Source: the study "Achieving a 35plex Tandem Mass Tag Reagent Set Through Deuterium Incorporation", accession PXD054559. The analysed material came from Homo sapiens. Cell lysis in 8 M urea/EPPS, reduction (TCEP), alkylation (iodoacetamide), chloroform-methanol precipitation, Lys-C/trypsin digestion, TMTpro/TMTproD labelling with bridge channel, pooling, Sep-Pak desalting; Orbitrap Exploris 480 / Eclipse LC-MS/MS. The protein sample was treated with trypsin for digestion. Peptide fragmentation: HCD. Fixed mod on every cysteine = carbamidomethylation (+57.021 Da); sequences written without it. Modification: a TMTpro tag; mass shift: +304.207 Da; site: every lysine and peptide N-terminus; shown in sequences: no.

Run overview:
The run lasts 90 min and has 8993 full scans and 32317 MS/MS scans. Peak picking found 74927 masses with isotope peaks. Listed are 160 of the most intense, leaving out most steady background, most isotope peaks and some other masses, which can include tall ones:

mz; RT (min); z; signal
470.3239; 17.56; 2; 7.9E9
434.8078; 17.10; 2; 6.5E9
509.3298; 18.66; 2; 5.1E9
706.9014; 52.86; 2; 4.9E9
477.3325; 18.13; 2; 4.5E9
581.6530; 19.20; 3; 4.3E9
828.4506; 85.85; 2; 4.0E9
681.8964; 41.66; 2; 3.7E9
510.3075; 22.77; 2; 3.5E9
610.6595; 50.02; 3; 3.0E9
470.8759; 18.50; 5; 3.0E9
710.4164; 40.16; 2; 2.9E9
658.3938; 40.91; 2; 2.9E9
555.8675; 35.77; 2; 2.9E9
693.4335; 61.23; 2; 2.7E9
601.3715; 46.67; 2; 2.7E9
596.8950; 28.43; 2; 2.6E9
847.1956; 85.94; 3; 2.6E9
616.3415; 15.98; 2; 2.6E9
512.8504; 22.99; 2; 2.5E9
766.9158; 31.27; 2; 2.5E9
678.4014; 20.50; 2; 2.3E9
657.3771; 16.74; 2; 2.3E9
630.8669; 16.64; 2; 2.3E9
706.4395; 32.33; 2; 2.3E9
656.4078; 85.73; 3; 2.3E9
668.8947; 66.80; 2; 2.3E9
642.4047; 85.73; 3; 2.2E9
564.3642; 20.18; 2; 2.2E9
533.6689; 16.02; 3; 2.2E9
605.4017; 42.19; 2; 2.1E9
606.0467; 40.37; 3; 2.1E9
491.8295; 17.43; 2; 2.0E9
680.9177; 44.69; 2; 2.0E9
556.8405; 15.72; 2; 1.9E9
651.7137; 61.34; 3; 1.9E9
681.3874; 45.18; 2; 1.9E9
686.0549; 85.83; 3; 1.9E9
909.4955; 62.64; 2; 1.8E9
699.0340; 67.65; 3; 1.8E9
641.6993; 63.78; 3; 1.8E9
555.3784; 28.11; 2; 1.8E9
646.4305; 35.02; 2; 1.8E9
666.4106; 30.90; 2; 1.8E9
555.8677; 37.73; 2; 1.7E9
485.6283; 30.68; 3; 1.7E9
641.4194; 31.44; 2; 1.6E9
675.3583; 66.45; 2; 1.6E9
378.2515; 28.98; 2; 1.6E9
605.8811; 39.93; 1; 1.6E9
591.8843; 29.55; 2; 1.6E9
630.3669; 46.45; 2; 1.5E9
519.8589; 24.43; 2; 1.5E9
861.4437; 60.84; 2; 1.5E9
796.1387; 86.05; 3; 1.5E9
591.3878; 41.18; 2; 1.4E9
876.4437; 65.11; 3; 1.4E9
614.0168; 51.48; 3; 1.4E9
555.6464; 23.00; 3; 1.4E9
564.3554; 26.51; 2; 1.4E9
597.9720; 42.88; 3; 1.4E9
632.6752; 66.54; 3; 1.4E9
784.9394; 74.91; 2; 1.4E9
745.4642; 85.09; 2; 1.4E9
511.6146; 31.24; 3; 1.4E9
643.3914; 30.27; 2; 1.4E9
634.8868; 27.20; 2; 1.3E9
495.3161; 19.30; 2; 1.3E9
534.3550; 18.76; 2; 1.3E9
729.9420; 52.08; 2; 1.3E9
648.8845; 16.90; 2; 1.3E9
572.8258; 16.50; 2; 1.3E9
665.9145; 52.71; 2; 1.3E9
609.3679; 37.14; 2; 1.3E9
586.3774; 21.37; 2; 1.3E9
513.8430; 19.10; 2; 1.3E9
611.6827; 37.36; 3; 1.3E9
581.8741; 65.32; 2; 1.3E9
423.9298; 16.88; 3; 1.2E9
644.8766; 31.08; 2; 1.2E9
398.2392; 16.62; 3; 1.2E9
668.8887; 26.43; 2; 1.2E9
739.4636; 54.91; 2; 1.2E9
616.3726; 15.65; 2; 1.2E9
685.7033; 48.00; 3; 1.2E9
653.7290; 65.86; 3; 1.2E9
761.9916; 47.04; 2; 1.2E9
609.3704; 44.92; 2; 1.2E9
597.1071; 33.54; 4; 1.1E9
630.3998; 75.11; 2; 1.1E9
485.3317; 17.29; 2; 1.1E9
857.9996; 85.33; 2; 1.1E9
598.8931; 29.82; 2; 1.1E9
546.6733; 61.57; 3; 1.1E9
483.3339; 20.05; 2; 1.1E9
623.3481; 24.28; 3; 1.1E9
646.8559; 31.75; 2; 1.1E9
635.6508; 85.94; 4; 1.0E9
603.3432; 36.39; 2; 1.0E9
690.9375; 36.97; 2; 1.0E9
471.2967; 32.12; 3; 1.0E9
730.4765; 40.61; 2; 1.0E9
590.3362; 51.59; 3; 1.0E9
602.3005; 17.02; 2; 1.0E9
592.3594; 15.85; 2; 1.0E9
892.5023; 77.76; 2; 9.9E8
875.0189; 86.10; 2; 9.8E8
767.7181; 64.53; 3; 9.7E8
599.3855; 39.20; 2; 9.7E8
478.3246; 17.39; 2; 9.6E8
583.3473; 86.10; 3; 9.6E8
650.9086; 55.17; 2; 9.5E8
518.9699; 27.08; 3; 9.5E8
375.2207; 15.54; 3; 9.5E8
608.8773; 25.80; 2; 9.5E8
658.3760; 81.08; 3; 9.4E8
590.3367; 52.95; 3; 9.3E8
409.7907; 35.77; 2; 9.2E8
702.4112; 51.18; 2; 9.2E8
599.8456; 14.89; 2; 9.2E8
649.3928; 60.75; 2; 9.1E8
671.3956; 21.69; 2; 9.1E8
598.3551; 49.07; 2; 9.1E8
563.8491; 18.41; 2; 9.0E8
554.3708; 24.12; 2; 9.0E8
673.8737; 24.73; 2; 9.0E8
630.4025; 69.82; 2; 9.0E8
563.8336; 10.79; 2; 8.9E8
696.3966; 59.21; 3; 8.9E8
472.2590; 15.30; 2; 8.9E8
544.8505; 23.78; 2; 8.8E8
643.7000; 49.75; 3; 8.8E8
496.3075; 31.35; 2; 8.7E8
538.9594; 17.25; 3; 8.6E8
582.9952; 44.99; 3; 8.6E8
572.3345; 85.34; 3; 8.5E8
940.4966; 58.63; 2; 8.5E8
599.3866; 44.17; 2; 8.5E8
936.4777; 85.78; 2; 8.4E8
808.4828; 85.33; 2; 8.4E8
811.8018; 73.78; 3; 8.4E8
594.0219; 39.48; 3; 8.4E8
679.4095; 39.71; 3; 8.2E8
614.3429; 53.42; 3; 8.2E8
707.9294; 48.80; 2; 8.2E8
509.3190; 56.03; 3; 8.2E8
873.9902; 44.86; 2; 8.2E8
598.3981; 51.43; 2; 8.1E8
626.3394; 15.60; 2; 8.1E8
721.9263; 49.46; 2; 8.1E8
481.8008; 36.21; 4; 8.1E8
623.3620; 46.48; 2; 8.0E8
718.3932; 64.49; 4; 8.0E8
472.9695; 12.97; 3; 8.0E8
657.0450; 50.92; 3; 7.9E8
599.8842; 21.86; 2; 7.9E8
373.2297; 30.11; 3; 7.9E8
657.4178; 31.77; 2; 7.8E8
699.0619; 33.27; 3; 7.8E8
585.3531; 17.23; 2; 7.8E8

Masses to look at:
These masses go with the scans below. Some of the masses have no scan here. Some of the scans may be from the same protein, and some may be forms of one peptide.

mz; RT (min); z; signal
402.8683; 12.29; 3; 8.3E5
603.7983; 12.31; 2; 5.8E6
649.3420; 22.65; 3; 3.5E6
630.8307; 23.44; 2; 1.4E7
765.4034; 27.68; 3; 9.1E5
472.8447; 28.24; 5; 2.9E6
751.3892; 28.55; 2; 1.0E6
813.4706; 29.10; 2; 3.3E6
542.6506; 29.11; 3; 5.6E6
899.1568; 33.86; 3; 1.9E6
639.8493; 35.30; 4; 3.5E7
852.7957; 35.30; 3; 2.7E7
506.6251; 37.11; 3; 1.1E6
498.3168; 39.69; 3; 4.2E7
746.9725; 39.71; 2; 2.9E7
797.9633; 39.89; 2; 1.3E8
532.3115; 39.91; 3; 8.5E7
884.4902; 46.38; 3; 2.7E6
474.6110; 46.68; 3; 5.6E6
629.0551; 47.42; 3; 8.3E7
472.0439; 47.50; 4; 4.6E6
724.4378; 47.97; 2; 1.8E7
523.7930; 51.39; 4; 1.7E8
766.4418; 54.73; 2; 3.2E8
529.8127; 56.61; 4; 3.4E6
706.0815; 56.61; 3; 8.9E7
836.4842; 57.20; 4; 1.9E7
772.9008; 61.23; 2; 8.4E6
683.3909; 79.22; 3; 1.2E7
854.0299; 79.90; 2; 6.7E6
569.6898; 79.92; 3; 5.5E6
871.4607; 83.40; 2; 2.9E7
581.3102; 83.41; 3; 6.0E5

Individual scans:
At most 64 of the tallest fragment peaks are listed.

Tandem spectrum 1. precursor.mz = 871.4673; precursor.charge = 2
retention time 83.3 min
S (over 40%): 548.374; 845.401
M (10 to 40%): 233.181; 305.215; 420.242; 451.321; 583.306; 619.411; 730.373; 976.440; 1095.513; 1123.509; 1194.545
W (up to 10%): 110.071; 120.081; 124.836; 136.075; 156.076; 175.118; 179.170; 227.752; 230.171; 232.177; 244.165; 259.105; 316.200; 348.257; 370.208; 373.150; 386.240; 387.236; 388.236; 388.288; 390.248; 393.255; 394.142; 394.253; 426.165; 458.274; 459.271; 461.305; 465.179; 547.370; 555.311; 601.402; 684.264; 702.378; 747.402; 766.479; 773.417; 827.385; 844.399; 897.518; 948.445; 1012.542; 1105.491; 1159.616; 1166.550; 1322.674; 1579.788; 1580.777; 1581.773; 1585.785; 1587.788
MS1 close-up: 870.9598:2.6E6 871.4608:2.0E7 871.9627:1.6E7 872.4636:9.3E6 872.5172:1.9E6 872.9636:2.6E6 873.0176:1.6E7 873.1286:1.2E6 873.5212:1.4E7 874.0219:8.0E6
Interpretation: DYFDMFAPK
ID confidence: fairly high
Source protein: Paxillin (PXN, P49023)
Annotated peaks: imm F (120.08); imm Y (136.08); tag ion (305.22); internal FDM (394.14); b1 (420.24); internal YFD (426.17); y1 (451.32); internal DMFA (465.18); y2 (548.37); a2 (555.31); b2 (583.31); y3-H2O (601.40); y3 (619.41); a3 (702.38); b3 (730.37); y4 (766.48); b4-H2O (827.39); b4 (845.40); y5 (897.52); a5 (948.45); b5 (976.44); y6 (1012.54); a6 (1095.51); b6-H2O (1105.49); b6 (1123.51); y7 (1159.62); a7 (1166.55); b7 (1194.55); y8 (1322.67)

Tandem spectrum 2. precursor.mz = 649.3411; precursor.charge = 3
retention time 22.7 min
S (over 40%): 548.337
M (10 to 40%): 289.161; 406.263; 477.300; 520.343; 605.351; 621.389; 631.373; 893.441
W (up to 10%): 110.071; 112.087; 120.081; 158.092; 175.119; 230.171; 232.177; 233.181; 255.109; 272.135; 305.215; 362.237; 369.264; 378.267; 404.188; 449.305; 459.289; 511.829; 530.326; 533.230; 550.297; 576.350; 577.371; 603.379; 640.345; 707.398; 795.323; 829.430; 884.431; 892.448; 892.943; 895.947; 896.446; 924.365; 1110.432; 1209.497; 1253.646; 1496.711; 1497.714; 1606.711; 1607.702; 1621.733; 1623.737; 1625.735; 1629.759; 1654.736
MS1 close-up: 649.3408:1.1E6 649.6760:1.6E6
Interpretation: KVGEEFDEDNR
ID confidence: high
Source protein: Retinoid-binding protein 7 (RBP7, Q96R05)
Annotated peaks: imm R-NH3 (112.09); imm F (120.08); y1-NH3 (158.09); y1 (175.12); y2-NH3 (272.14); y2 (289.16); tag ion (305.22); b1^2 (369.26); y3 (404.19); b4^2 (511.83); y4 (533.23); b5^2 (576.35); b7^2 (707.40); y6 (795.32); b9^2 (829.43); y7 (924.37); y9 (1110.43); y10 (1209.50)

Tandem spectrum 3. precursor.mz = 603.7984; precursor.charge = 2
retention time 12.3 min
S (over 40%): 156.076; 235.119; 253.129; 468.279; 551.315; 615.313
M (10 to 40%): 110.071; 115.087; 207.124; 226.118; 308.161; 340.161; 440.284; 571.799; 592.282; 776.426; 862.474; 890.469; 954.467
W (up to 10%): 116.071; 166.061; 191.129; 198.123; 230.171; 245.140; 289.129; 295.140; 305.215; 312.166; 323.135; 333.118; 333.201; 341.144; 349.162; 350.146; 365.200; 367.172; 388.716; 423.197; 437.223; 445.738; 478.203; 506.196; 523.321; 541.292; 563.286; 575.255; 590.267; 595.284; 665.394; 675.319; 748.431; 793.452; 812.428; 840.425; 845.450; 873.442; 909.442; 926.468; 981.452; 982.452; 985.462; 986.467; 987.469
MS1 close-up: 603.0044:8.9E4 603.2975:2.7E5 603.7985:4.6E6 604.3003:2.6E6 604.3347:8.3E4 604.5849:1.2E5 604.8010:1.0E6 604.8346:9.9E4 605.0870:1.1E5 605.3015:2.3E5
Interpretation: YM(ox)PQNPH
ID confidence: high
Source protein: Histone-binding protein RBBP7 (RBBP7, Q16576)
Annotated peaks: imm H (110.07); y1 (156.08); internal PQ-CO (198.12); internal PQ (226.12); y2-H2O (235.12); y2 (253.13); tag ion (305.22); internal PQN (340.16); y3-H2O (349.16); y3-NH3 (350.15); y3 (367.17); a1 (440.28); b1 (468.28); y4-NH3 (478.20); b2-CH4SO (551.32); p-CH4SO^2 (571.80); y5-NH3 (575.26); y5 (592.28); p-NH3^2 (595.28); b2 (615.31); y6-CH4SO (675.32); b4-CH4SO (776.43); a4 (812.43); b4 (840.43); b5-CH4SO (890.47); a5 (926.47); b5 (954.47)

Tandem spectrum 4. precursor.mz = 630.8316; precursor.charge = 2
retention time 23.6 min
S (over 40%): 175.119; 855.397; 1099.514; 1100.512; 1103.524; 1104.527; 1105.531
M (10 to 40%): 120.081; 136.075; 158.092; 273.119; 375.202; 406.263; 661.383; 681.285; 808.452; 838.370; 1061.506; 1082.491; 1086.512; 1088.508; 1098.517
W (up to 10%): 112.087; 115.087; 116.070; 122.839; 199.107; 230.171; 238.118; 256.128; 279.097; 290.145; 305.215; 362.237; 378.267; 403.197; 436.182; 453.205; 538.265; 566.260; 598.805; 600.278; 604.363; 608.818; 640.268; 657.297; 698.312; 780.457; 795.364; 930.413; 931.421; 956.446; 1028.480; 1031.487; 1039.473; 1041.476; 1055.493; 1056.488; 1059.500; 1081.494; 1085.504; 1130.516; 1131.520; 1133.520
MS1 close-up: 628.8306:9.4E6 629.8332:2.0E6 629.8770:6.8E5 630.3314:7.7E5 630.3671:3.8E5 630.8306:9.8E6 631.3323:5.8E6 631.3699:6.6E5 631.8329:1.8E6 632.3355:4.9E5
Interpretation: TPTGFYDR
ID confidence: high
Source protein: Phosphorylase b kinase regulatory subunit beta (PHKB, Q93100)
Annotated peaks: imm R-NH3 (112.09); imm F (120.08); imm Y (136.08); y1-NH3 (158.09); y1 (175.12); internal PTG-H2O (238.12); internal PTG (256.13); y2-NH3 (273.12); y2 (290.15); tag ion (305.22); a1 (378.27); internal PTGF (403.20); b1 (406.26); y3-NH3 (436.18); y3 (453.21); internal PTGFY (566.26); y4 (600.28); b3 (604.36); y5-NH3 (640.27); y5 (657.30); b4 (661.38); internal PTGFYD (681.29); a5 (780.46); b5 (808.45); y7-NH3 (838.37); y7 (855.40)

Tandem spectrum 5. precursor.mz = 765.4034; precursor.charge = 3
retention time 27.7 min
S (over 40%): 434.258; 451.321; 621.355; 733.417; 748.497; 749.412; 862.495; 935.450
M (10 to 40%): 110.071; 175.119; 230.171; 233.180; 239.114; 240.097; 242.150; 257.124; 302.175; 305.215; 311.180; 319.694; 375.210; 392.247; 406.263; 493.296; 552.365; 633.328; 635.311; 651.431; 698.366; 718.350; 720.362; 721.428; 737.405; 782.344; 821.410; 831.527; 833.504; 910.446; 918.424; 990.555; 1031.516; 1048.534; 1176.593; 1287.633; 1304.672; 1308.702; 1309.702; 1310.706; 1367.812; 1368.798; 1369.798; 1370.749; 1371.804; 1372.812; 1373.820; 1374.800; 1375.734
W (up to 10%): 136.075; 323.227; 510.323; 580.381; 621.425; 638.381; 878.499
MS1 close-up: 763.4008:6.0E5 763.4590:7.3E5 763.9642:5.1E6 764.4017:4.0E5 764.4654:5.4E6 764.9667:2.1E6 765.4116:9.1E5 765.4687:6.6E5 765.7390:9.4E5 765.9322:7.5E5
Interpretation: STQQLQQQLNTSTQQTR
ID confidence: high
Source protein: Ankyrin repeat domain-containing protein 11 (ANKRD11, Q6UB99)
Annotated peaks: y1 (175.12); tag ion (305.22); b1 (392.25); b2 (493.30); b3 (621.36); y5 (633.33); y6 (720.36); b4 (749.41); y7 (821.41); b5 (862.50); y8-NH3 (918.42); y8 (935.45); b6 (990.56); y9-NH3 (1031.52); y9 (1048.53); y10 (1176.59); y11-NH3 (1287.63); y11 (1304.67)
Another precursor seems to contribute: ETYPDAVK (2+, m/z 765.94): y1 (451.32); y3 (621.43); b3 (698.37); y5 (833.50); b5 (910.45)

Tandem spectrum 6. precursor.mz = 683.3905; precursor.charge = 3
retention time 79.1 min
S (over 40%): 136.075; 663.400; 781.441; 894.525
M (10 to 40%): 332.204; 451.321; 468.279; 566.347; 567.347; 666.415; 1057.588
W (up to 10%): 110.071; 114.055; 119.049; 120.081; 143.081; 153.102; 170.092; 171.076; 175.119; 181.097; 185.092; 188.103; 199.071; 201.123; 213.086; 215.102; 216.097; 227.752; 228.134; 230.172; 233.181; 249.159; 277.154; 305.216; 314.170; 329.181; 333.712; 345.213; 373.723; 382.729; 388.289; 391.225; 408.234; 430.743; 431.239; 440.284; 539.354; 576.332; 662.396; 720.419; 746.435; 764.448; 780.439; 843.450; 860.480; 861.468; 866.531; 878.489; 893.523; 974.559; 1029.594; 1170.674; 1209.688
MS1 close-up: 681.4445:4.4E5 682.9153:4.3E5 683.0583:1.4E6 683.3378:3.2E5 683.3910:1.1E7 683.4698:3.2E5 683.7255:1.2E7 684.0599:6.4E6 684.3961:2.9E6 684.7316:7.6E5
Interpretation: YVVDLYLNTPDK
ID confidence: high
Source protein: Ankyrin repeat and LEM domain-containing protein 2 (ANKLE2, Q86XL3)
Annotated peaks: imm Y (136.08); internal PD-CO (185.09); internal NT-CO (188.10); internal PD (213.09); internal VD (215.10); internal NT (216.10); internal LN (228.13); internal LY-CO (249.16); internal LY (277.15); tag ion (305.22); internal VVD (314.17); internal LNT (329.18); y3^2 (332.20); y4-H2O^2 (373.72); y4^2 (382.73); y5-H2O^2 (430.74); y5-NH3^2 (431.24); a1 (440.28); y1 (451.32); b1 (468.28); a2 (539.35); y2 (566.35); b2 (567.35); y3 (663.40); b3 (666.42); y4-H2O (746.44); y4 (764.45); b4 (781.44); y5-H2O (860.48); y5-NH3 (861.47); a5 (866.53); y5 (878.49); b5 (894.53); a6 (1029.59); b6 (1057.59); b7 (1170.67)

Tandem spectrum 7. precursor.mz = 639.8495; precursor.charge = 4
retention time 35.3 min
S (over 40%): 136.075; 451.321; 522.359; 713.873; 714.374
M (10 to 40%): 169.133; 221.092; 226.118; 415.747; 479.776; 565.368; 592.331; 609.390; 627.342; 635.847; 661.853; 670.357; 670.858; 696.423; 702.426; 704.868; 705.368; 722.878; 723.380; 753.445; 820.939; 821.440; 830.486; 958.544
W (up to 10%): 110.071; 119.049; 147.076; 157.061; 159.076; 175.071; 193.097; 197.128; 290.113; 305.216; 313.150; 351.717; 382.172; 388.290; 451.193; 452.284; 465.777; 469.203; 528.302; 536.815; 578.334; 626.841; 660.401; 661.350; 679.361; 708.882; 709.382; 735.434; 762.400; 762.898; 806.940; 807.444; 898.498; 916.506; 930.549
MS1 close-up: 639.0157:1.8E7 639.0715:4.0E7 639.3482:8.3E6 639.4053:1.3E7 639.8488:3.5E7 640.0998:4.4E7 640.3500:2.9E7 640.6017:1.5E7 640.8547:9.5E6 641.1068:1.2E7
Interpretation: FIHQQPQSSSPVYGSSAK
ID confidence: high
Source protein: Paxillin (PXN, P49023)
Annotated peaks: imm H (110.07); imm Y (136.08); internal SS-CO (147.08); internal SS-H2O (157.06); internal SA (159.08); internal PV-CO (169.13); internal SS (175.07); internal YG-CO (193.10); internal PV (197.13); internal YG (221.09); internal QP (226.12); tag ion (305.22); internal PQS (313.15); b3^2 (351.72); b4^2 (415.75); y1 (451.32); b1 (452.28); b5^2 (479.78); y2 (522.36); b6^2 (528.30); b2 (565.37); b7^2 (592.33); y3 (609.39); b8-H2O^2 (626.84); b8-H2O^2 isotope (627.34); b8^2 (635.85); b9-H2O^2 (670.36); b9-H2O^2 isotope (670.86); b9^2 (679.36); y4 (696.42); b3 (702.43); b10-H2O^2 (713.87); b10-H2O^2 isotope (714.37); b10^2 (722.88); b10^2 isotope (723.38); y5-H2O (735.43); y5 (753.45); b11-H2O^2 (762.40); b11-NH3^2 (762.90); b12^2 (820.94); b12^2 isotope (821.44); b4 (830.49); y6-H2O (898.50); y6 (916.51); a5 (930.55); b5 (958.54)

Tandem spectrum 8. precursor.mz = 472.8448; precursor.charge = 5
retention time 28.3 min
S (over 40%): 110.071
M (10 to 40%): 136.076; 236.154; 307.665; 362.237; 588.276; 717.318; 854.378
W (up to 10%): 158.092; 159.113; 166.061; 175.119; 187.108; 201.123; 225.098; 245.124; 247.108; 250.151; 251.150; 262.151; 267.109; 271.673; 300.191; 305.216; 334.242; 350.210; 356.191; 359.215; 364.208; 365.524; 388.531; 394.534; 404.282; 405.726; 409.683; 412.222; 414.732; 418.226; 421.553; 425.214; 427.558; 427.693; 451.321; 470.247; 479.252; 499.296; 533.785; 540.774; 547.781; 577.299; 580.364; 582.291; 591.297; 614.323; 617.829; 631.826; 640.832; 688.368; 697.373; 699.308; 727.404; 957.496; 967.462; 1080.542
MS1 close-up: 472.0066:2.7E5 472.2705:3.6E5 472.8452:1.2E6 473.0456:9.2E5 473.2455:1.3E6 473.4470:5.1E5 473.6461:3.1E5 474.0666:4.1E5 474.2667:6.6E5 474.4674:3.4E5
Interpretation: GHDITEHSVLIHEYYSR
ID confidence: high
Source protein: Eukaryotic translation initiation factor 3 subunit F (EIF3F, O00303)
Annotated peaks: imm H (110.07); imm Y (136.08); y1-NH3 (158.09); internal SV-CO (159.11); y1 (175.12); internal SV (187.11); internal HS (225.10); y2-NH3 (245.12); b2^2 (250.15); internal IH (251.15); y2 (262.15); internal EH (267.11); internal SVL (300.19); tag ion (305.22); b3^2 (307.67); a1 (334.24); b1 (362.24); b4^2 (364.21); b7^3 (365.52); b8^3 (394.53); b5-H2O^2 (405.73); b5^2 (414.73); y3 (425.21); b9^3 (427.56); y6^2 (427.69); b6-H2O^2 (470.25); b6^2 (479.25); b2 (499.30); y8^2 (540.77); b7^2 (547.78); b8-H2O^2 (582.29); y4 (588.28); b8^2 (591.30); b3 (614.32); b9-H2O^2 (631.83); b9^2 (640.83); b10-H2O^2 (688.37); b10^2 (697.37); y5-H2O (699.31); y5 (717.32); b4 (727.40); y6 (854.38); b6 (957.50); y7 (967.46); y8 (1080.54)

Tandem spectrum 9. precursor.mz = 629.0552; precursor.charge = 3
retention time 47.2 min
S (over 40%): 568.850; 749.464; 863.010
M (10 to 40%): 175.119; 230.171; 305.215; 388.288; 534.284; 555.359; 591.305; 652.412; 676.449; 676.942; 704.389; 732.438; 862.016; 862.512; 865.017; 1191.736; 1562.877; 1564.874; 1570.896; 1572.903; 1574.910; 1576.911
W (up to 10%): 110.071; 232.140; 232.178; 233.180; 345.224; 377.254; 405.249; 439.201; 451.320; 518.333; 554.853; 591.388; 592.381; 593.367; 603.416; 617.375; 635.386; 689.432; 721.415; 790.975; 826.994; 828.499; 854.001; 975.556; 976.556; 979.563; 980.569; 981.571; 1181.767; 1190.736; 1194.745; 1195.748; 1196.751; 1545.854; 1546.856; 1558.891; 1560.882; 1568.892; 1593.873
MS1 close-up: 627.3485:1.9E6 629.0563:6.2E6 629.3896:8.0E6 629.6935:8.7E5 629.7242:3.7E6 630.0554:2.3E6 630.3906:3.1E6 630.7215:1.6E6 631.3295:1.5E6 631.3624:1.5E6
Interpretation: GGDGIKPPPIIGR
ID confidence: high
Source protein: Obg-like ATPase 1 (OLA1, Q9NTK5)
Annotated peaks: y1 (175.12); y2 (232.14); tag ion (305.22); y3 (345.22); internal PPPI (405.25); internal PPPII (518.33); b3 (534.28); y5 (555.36); b6^2 (568.85); b4 (591.31); y8^2 (591.39); internal GIK (603.42); b7^2 (617.38); y6-NH3 (635.39); y6 (652.41); b5 (704.39); y7-NH3 (732.44); y7 (749.46); y8 (1181.77)

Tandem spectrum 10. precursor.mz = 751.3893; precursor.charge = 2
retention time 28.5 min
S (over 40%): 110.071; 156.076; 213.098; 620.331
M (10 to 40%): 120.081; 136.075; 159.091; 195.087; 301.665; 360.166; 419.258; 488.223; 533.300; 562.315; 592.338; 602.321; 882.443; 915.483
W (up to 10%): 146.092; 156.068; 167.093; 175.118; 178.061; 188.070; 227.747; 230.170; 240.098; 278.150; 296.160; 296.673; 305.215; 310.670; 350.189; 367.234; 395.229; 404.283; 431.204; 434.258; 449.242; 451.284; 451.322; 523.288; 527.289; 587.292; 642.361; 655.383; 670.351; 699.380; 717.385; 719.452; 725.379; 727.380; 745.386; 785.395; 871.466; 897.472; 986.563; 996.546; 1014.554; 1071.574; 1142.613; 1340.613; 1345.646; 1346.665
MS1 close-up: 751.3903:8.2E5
Interpretation: NNSPPTVGAFGH
ID confidence: high
Source protein: Ankyrin repeat and LEM domain-containing protein 2 (ANKLE2, Q86XL3)
Annotated peaks: imm H (110.07); imm F (120.08); y1 (156.08); y2-H2O (195.09); y2 (213.10); internal PPT-H2O (278.15); internal PPT (296.16); tag ion (305.22); y3 (360.17); internal PPTV (395.23); b1 (419.26); y4 (431.20); y5 (488.22); internal PPTVGA (523.29); b2 (533.30); y6 (587.29); a3 (592.34); b3-H2O (602.32); b3 (620.33); b4-H2O (699.38); b4 (717.39); y8 (785.40); y9 (882.44); b6-H2O (897.47); b6 (915.48); a7 (986.56); b7-H2O (996.55); b7 (1014.55); b8 (1071.57); b9 (1142.61)

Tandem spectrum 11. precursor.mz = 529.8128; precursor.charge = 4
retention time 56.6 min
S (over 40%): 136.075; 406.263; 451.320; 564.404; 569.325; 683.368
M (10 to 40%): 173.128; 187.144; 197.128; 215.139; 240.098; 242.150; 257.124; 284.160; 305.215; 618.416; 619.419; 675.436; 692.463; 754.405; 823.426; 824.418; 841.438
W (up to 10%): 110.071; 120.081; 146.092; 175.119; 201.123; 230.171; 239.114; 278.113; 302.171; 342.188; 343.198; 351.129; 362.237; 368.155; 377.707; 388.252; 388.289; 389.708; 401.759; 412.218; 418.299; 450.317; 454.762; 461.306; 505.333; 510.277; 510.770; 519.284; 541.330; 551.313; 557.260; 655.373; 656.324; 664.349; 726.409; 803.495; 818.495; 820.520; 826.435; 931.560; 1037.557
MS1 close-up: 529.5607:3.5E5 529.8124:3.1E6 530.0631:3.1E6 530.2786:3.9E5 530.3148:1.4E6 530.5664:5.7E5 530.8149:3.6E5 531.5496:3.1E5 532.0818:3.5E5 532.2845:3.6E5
Interpretation: TYNASITLQQQLK
ID confidence: high
Source protein: DNA topoisomerase 1 (TOP1, P11387)
Annotated peaks: imm Y (136.08); internal SI-CO (173.13); internal IT-CO (187.14); internal IT-H2O (197.13); internal SI (201.12); internal IT (215.14); internal LQ (242.15); internal QQ (257.12); internal YN (278.11); internal SIT-H2O (284.16); internal SIT (302.17); tag ion (305.22); internal TLQ (343.20); b1 (406.26); y1 (451.32); a2 (541.33); b2-H2O (551.31); y2 (564.40); b2 (569.33); a3 (655.37); y3-NH3 (675.44); b3 (683.37); y3 (692.46); a4 (726.41); b4 (754.41); y4-NH3 (803.50); y4 (820.52); b5-H2O (823.43); b5-NH3 (824.42); b5 (841.44); y5-NH3 (931.56); b7-H2O (1037.56)

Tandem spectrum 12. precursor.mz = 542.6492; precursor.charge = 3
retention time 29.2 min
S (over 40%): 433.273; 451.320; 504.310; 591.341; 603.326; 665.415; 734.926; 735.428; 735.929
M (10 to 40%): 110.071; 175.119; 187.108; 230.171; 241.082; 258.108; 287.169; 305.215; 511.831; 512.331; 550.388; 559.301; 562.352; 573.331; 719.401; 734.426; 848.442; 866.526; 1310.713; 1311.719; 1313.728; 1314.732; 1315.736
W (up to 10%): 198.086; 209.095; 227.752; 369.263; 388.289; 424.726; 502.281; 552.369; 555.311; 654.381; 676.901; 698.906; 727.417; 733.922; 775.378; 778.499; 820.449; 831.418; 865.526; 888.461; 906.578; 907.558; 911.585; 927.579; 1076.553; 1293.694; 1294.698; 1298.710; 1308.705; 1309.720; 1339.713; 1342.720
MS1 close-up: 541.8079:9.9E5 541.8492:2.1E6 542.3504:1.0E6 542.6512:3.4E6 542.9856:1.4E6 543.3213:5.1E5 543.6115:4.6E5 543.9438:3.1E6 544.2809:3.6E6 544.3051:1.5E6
Interpretation: QASQELDVK
ID confidence: high
Source protein: Transcriptional regulator ATRX (ATRX, P46100)
Annotated peaks: tag ion (305.22); b1 (433.27); y1 (451.32); b2 (504.31); y2 (550.39); b3-H2O (573.33); b3 (591.34); y3 (665.42); b4 (719.40); y4 (778.50); a5 (820.45); b5-NH3 (831.42); b5 (848.44); b7 (1076.55)

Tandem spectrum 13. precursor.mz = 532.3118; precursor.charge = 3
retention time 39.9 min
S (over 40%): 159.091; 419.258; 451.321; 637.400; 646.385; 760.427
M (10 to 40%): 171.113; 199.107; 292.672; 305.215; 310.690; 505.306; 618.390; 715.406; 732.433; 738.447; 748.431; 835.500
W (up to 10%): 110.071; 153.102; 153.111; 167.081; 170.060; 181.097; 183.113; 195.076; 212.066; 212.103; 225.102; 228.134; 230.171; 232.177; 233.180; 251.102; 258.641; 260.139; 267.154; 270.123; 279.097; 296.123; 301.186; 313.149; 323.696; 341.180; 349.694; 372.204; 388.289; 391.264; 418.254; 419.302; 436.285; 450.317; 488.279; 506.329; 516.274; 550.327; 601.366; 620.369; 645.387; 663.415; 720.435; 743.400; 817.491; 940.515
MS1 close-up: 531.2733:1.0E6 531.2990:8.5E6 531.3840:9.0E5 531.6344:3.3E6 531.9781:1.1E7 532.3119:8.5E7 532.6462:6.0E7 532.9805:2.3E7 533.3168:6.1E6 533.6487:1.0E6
Interpretation: NNLNPTWK
ID confidence: high
Source protein: Copine-1 (CPNE1, Q99829)
Annotated peaks: imm W (159.09); internal PT-CO (171.11); internal PT-H2O (181.10); internal PT (199.11); internal NP (212.10); internal NL (228.13); tag ion (305.22); y2-NH3^2 (310.69); internal NPT (313.15); a1 (391.26); y4^2 (418.25); b1 (419.26); y1 (451.32); a2 (505.31); b2-NH3 (516.27); a3 (618.39); y2-NH3 (620.37); y2 (637.40); b3 (646.39); y3-H2O (720.44); a4 (732.43); y3 (738.45); b4-NH3 (743.40); b4 (760.43); y4-H2O (817.49); y4 (835.50); b6-H2O (940.52)

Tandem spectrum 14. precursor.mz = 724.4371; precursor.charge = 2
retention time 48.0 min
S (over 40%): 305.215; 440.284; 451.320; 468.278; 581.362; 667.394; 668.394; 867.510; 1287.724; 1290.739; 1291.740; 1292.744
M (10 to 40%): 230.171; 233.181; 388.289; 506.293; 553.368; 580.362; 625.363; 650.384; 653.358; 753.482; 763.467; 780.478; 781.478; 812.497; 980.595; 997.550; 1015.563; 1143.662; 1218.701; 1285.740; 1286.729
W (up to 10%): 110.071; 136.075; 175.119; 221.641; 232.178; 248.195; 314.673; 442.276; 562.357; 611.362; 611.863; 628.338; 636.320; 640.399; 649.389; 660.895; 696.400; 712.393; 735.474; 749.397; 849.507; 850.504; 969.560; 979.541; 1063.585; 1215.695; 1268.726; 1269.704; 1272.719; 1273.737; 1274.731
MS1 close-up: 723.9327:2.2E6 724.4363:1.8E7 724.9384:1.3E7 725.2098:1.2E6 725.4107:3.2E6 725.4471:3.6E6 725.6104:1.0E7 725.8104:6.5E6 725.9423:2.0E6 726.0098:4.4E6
Interpretation: YLSLSEK
ID confidence: medium
Other possibilities: YISLSEK (very low)
Leucine and isoleucine cannot be told apart here.
Source protein: E3 ubiquitin-protein ligase RNF10 (RNF10, Q8N5U6) (or a close relative)
Annotated peaks (top candidate): imm Y (136.08); tag ion (305.22); a1 (440.28); y1 (451.32); b1 (468.28); a2 (553.37); y2-H2O (562.36); y2 (580.36); b2 (581.36); a3 (640.40); y3-H2O (649.39); b3-H2O (650.38); y3 (667.39); b3 (668.39); a4 (753.48); b4-H2O (763.47); y4 (780.48); b4 (781.48); y5-H2O (849.51); b5-H2O (850.50); y5 (867.51); a6 (969.56); b6-H2O (979.54); y6 (980.60); b6 (997.55)

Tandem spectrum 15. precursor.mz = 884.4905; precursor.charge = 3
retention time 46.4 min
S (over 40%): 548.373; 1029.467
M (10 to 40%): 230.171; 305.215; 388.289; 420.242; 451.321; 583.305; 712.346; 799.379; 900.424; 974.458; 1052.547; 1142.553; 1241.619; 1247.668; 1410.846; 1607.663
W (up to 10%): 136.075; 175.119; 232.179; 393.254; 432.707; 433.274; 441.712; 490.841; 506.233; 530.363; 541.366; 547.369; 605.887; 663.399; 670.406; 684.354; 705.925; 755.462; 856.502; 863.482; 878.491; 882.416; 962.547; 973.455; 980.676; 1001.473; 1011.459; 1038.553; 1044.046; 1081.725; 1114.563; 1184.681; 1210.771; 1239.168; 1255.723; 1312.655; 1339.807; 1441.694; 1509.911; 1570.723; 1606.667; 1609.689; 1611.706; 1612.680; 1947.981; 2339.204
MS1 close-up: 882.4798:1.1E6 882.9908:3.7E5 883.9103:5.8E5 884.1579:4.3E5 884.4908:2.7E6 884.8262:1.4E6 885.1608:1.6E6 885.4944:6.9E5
Interpretation: DYESTEIVAEETKPK
ID confidence: high
Source protein: A-kinase anchor protein 5 (AKAP5, P24588)
Annotated peaks: imm Y (136.08); tag ion (305.22); b1 (420.24); y1 (451.32); y3^2 (490.84); y2-H2O (530.36); y4^2 (541.37); y2 (548.37); b2 (583.31); y5^2 (605.89); internal ETK (663.40); y6^2 (670.41); a3 (684.35); y7^2 (705.93); b3 (712.35); y8^2 (755.46); b4 (799.38); p-H2O^3 (878.49); b5-H2O (882.42); b5 (900.42); y3 (980.68); a6 (1001.47); b6-H2O (1011.46); b6 (1029.47); b13-NH3^2 (1044.05); b13^2 (1052.55); y4 (1081.73); a7 (1114.56); b7 (1142.55); y5 (1210.77); b8 (1241.62); b9 (1312.66); y6 (1339.81); y7 (1410.85); b10 (1441.69); y8 (1509.91)

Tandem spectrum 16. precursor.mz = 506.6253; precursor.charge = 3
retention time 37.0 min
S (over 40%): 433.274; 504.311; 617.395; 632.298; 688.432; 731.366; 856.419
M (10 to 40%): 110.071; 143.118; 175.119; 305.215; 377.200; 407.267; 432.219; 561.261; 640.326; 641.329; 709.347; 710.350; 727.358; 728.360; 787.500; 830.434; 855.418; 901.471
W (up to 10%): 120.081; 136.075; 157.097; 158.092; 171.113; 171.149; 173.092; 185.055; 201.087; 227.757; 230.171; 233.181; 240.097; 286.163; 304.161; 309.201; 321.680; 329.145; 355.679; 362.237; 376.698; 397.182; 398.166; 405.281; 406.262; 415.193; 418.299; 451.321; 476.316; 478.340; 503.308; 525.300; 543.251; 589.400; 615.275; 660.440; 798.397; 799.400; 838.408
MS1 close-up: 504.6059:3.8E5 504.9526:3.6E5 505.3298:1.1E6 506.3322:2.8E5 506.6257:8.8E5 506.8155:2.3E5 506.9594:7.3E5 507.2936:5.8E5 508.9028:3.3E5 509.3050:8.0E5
Interpretation: QALAVVAEQER
ID confidence: high
Source protein: Tumor necrosis factor alpha-induced protein 2 (TNFAIP2, Q03169)
Annotated peaks: internal AV-CO (143.12); y1-NH3 (158.09); internal AV (171.11); internal AE-CO (173.09); y1 (175.12); internal AE (201.09); y2 (304.16); tag ion (305.22); internal AEQ (329.15); a1 (405.28); y3-NH3 (415.19); y3 (432.22); b1 (433.27); a2 (476.32); b2 (504.31); y4-H2O (543.25); y4 (561.26); a3 (589.40); y5-NH3 (615.28); b3 (617.40); y5 (632.30); a4 (660.44); b4 (688.43); y6 (731.37); b5 (787.50); y7 (830.43); y8 (901.47)

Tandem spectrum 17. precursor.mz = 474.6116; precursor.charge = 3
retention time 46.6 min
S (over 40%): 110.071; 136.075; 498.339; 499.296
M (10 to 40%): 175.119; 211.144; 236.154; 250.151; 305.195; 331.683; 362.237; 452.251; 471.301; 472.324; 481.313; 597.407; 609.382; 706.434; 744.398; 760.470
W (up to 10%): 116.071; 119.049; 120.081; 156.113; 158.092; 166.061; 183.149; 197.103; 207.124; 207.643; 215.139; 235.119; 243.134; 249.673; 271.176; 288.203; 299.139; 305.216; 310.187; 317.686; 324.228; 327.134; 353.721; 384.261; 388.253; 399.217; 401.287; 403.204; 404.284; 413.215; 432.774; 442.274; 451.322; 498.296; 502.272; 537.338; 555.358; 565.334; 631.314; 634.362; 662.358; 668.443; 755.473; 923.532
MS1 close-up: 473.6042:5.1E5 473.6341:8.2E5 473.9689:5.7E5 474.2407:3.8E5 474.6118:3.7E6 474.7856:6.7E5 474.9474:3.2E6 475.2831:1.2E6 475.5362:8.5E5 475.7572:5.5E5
Interpretation: GHYYVPLLR
ID confidence: high
Source protein: Ankyrin repeat and LEM domain-containing protein 2 (ANKLE2, Q86XL3)
Annotated peaks: imm H (110.07); imm Y (136.08); y1-NH3 (158.09); y1 (175.12); internal PL-CO (183.15); internal PL (211.14); y4^2 (249.67); b2^2 (250.15); y2-NH3 (271.18); y2 (288.20); internal YY-CO (299.14); tag ion (305.22); internal PLL (324.23); internal YY (327.13); b3^2 (331.68); b1 (362.24); y3-NH3 (384.26); y3 (401.29); b4^2 (413.22); a2 (471.30); y4-NH3 (481.31); y4 (498.34); b2 (499.30); b6-H2O^2 (502.27); y5 (597.41); a3 (634.36); b3 (662.36); y6 (760.47); y7 (923.53)

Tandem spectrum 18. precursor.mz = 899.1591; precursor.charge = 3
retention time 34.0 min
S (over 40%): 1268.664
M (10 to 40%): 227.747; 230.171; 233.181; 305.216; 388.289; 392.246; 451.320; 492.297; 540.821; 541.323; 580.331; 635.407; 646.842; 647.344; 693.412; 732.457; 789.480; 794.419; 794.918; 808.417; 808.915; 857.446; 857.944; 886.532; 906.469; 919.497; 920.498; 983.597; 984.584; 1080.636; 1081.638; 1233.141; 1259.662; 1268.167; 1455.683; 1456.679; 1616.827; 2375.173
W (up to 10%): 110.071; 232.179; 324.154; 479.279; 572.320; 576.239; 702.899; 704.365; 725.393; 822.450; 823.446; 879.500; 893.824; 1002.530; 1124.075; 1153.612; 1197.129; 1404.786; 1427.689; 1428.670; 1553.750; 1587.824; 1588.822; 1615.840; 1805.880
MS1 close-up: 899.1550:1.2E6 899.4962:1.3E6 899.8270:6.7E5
Interpretation: SSTLGQEERPPEPPPGPPSK
ID confidence: high
Source protein: Arf-GAP with Rho-GAP domain, ANK repeat and PH domain-containing protein 3 (ARAP3, Q8WWN8)
Annotated peaks: tag ion (305.22); internal PPE (324.15); b1 (392.25); y1 (451.32); b2 (479.28); y7^2 (492.30); y8^2 (540.82); y8^2 isotope (541.32); b3 (580.33); y3 (635.41); b9^2 (646.84); b9^2 isotope (647.34); b4 (693.41); y4 (732.46); y5 (789.48); b12^2 (808.42); y6 (886.53); y8 (1080.64); y8 isotope (1081.64); a12 (1587.82); a12 isotope (1588.82); b12 (1615.84)

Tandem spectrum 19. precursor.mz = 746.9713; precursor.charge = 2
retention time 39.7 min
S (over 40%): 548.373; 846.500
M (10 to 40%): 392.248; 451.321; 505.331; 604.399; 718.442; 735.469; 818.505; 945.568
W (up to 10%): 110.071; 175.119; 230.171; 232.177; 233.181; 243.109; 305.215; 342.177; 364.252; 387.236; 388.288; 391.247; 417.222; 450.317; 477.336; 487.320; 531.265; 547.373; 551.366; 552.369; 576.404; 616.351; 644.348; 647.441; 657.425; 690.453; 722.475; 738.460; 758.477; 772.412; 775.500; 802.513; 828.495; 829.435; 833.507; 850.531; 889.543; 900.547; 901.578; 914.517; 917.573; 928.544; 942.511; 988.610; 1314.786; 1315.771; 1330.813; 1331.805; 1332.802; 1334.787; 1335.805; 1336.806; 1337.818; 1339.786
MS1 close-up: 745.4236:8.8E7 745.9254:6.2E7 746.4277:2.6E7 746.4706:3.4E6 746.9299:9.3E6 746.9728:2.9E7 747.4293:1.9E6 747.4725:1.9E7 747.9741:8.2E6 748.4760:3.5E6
Interpretation: SLVNQVPK
ID confidence: high
Source protein: Eukaryotic translation initiation factor 3 subunit F (EIF3F, O00303)
Annotated peaks: internal NQ (243.11); tag ion (305.22); internal VNQ (342.18); a1 (364.25); b1 (392.25); y1 (451.32); a2 (477.34); b2-H2O (487.32); b2 (505.33); y2 (548.37); a3 (576.40); b3 (604.40); y3 (647.44); b4 (718.44); p-NH3^2 (738.46); y4-NH3 (758.48); y4 (775.50); a5 (818.51); b5-H2O (828.50); b5 (846.50); y5 (889.54); a6 (917.57); b6-NH3 (928.54); b6 (945.57); y6 (988.61)

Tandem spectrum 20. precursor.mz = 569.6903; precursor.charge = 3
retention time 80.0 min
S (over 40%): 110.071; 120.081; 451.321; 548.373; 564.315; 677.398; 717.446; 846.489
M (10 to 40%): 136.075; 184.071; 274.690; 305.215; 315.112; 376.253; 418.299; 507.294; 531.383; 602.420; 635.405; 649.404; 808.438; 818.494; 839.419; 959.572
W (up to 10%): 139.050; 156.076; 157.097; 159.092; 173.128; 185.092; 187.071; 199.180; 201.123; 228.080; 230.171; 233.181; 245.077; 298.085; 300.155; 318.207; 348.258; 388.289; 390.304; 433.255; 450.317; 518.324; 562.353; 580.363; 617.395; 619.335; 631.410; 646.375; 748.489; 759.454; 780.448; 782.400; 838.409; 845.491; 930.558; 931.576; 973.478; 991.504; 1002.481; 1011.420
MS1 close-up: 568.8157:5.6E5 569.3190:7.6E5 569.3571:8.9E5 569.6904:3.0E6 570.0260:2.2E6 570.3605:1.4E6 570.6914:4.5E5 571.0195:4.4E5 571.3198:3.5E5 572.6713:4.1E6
Interpretation: LLADELISPK
ID confidence: high
Source protein: Phosphorylase b kinase regulatory subunit beta (PHKB, Q93100)
Annotated peaks: internal SP-CO (157.10); internal IS-CO (173.13); internal SP (185.09); internal AD (187.07); internal IS (201.12); internal DE (245.08); y2^2 (274.69); internal LAD (300.16); tag ion (305.22); y3^2 (318.21); a1 (390.30); b1 (418.30); y1 (451.32); b2 (531.38); y2 (548.37); b3 (602.42); y3-H2O (617.40); y3 (635.41); b4 (717.45); y4 (748.49); a5 (818.49); b5 (846.49); a6 (931.58); b6 (959.57)

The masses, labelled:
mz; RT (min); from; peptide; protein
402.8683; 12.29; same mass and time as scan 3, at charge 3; YM(ox)PQNPH; RBBP7
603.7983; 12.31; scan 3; YM(ox)PQNPH; RBBP7
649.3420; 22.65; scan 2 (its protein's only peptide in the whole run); KVGEEFDEDNR; RBP7 (rests on one peptide)
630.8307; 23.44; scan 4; TPTGFYDR; PHKB
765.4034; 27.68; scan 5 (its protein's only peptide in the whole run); STQQLQQQLNTSTQQTR; ANKRD11 (rests on one peptide)
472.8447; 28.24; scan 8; GHDITEHSVLIHEYYSR; EIF3F
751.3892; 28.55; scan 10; NNSPPTVGAFGH; ANKLE2
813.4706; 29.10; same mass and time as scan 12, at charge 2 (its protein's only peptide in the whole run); QASQELDVK; ATRX (rests on one peptide)
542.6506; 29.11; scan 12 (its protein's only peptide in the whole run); QASQELDVK; ATRX (rests on one peptide)
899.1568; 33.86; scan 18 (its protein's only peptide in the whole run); SSTLGQEERPPEPPPGPPSK; ARAP3 (rests on one peptide)
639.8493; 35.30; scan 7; FIHQQPQSSSPVYGSSAK; PXN
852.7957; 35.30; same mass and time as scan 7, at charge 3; FIHQQPQSSSPVYGSSAK; PXN
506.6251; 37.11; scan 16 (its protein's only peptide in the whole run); QALAVVAEQER; TNFAIP2 (rests on one peptide)
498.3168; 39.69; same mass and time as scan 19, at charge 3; SLVNQVPK; EIF3F
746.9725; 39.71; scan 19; SLVNQVPK; EIF3F
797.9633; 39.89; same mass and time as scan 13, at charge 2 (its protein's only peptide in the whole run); NNLNPTWK; CPNE1 (rests on one peptide)
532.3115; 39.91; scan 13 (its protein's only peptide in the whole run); NNLNPTWK; CPNE1 (rests on one peptide)
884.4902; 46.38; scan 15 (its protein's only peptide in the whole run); DYESTEIVAEETKPK; AKAP5 (rests on one peptide)
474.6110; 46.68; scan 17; GHYYVPLLR; ANKLE2
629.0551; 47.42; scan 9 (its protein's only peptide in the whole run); GGDGIKPPPIIGR; OLA1 (rests on one peptide)
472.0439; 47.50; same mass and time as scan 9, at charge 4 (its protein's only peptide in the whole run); GGDGIKPPPIIGR; OLA1 (rests on one peptide)
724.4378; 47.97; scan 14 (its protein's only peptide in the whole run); YLSLSEK (I or L uncertain); RNF10 (or a close relative) (rests on one peptide)
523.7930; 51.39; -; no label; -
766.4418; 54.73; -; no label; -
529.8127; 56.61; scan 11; TYNASITLQQQLK; TOP1
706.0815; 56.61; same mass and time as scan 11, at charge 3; TYNASITLQQQLK; TOP1
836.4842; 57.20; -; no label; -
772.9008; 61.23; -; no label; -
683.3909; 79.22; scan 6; YVVDLYLNTPDK; ANKLE2
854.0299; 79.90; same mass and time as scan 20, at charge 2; LLADELISPK; PHKB
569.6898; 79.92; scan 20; LLADELISPK; PHKB
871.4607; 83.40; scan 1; DYFDMFAPK; PXN
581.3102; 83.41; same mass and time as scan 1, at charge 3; DYFDMFAPK; PXN

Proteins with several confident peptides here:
- Scans 1 and 7: 2 peptides of Paxillin (PXN, P49023). These scans cover residues 76-93 and 467-475 of its 591 residues.
- Scans 4 and 20: 2 peptides of Phosphorylase b kinase regulatory subunit beta (PHKB, Q93100). These scans cover residues 453-462 and 937-944 of its 1093 residues.
- Scans 6, 10 and 17: 3 peptides of Ankyrin repeat and LEM domain-containing protein 2 (ANKLE2, Q86XL3). These scans cover residues 398-409, 474-482 and 660-671 of its 938 residues.
- Scans 8 and 19: 2 peptides of Eukaryotic translation initiation factor 3 subunit F (EIF3F, O00303). These scans cover residues 176-192 and 310-317 of its 357 residues.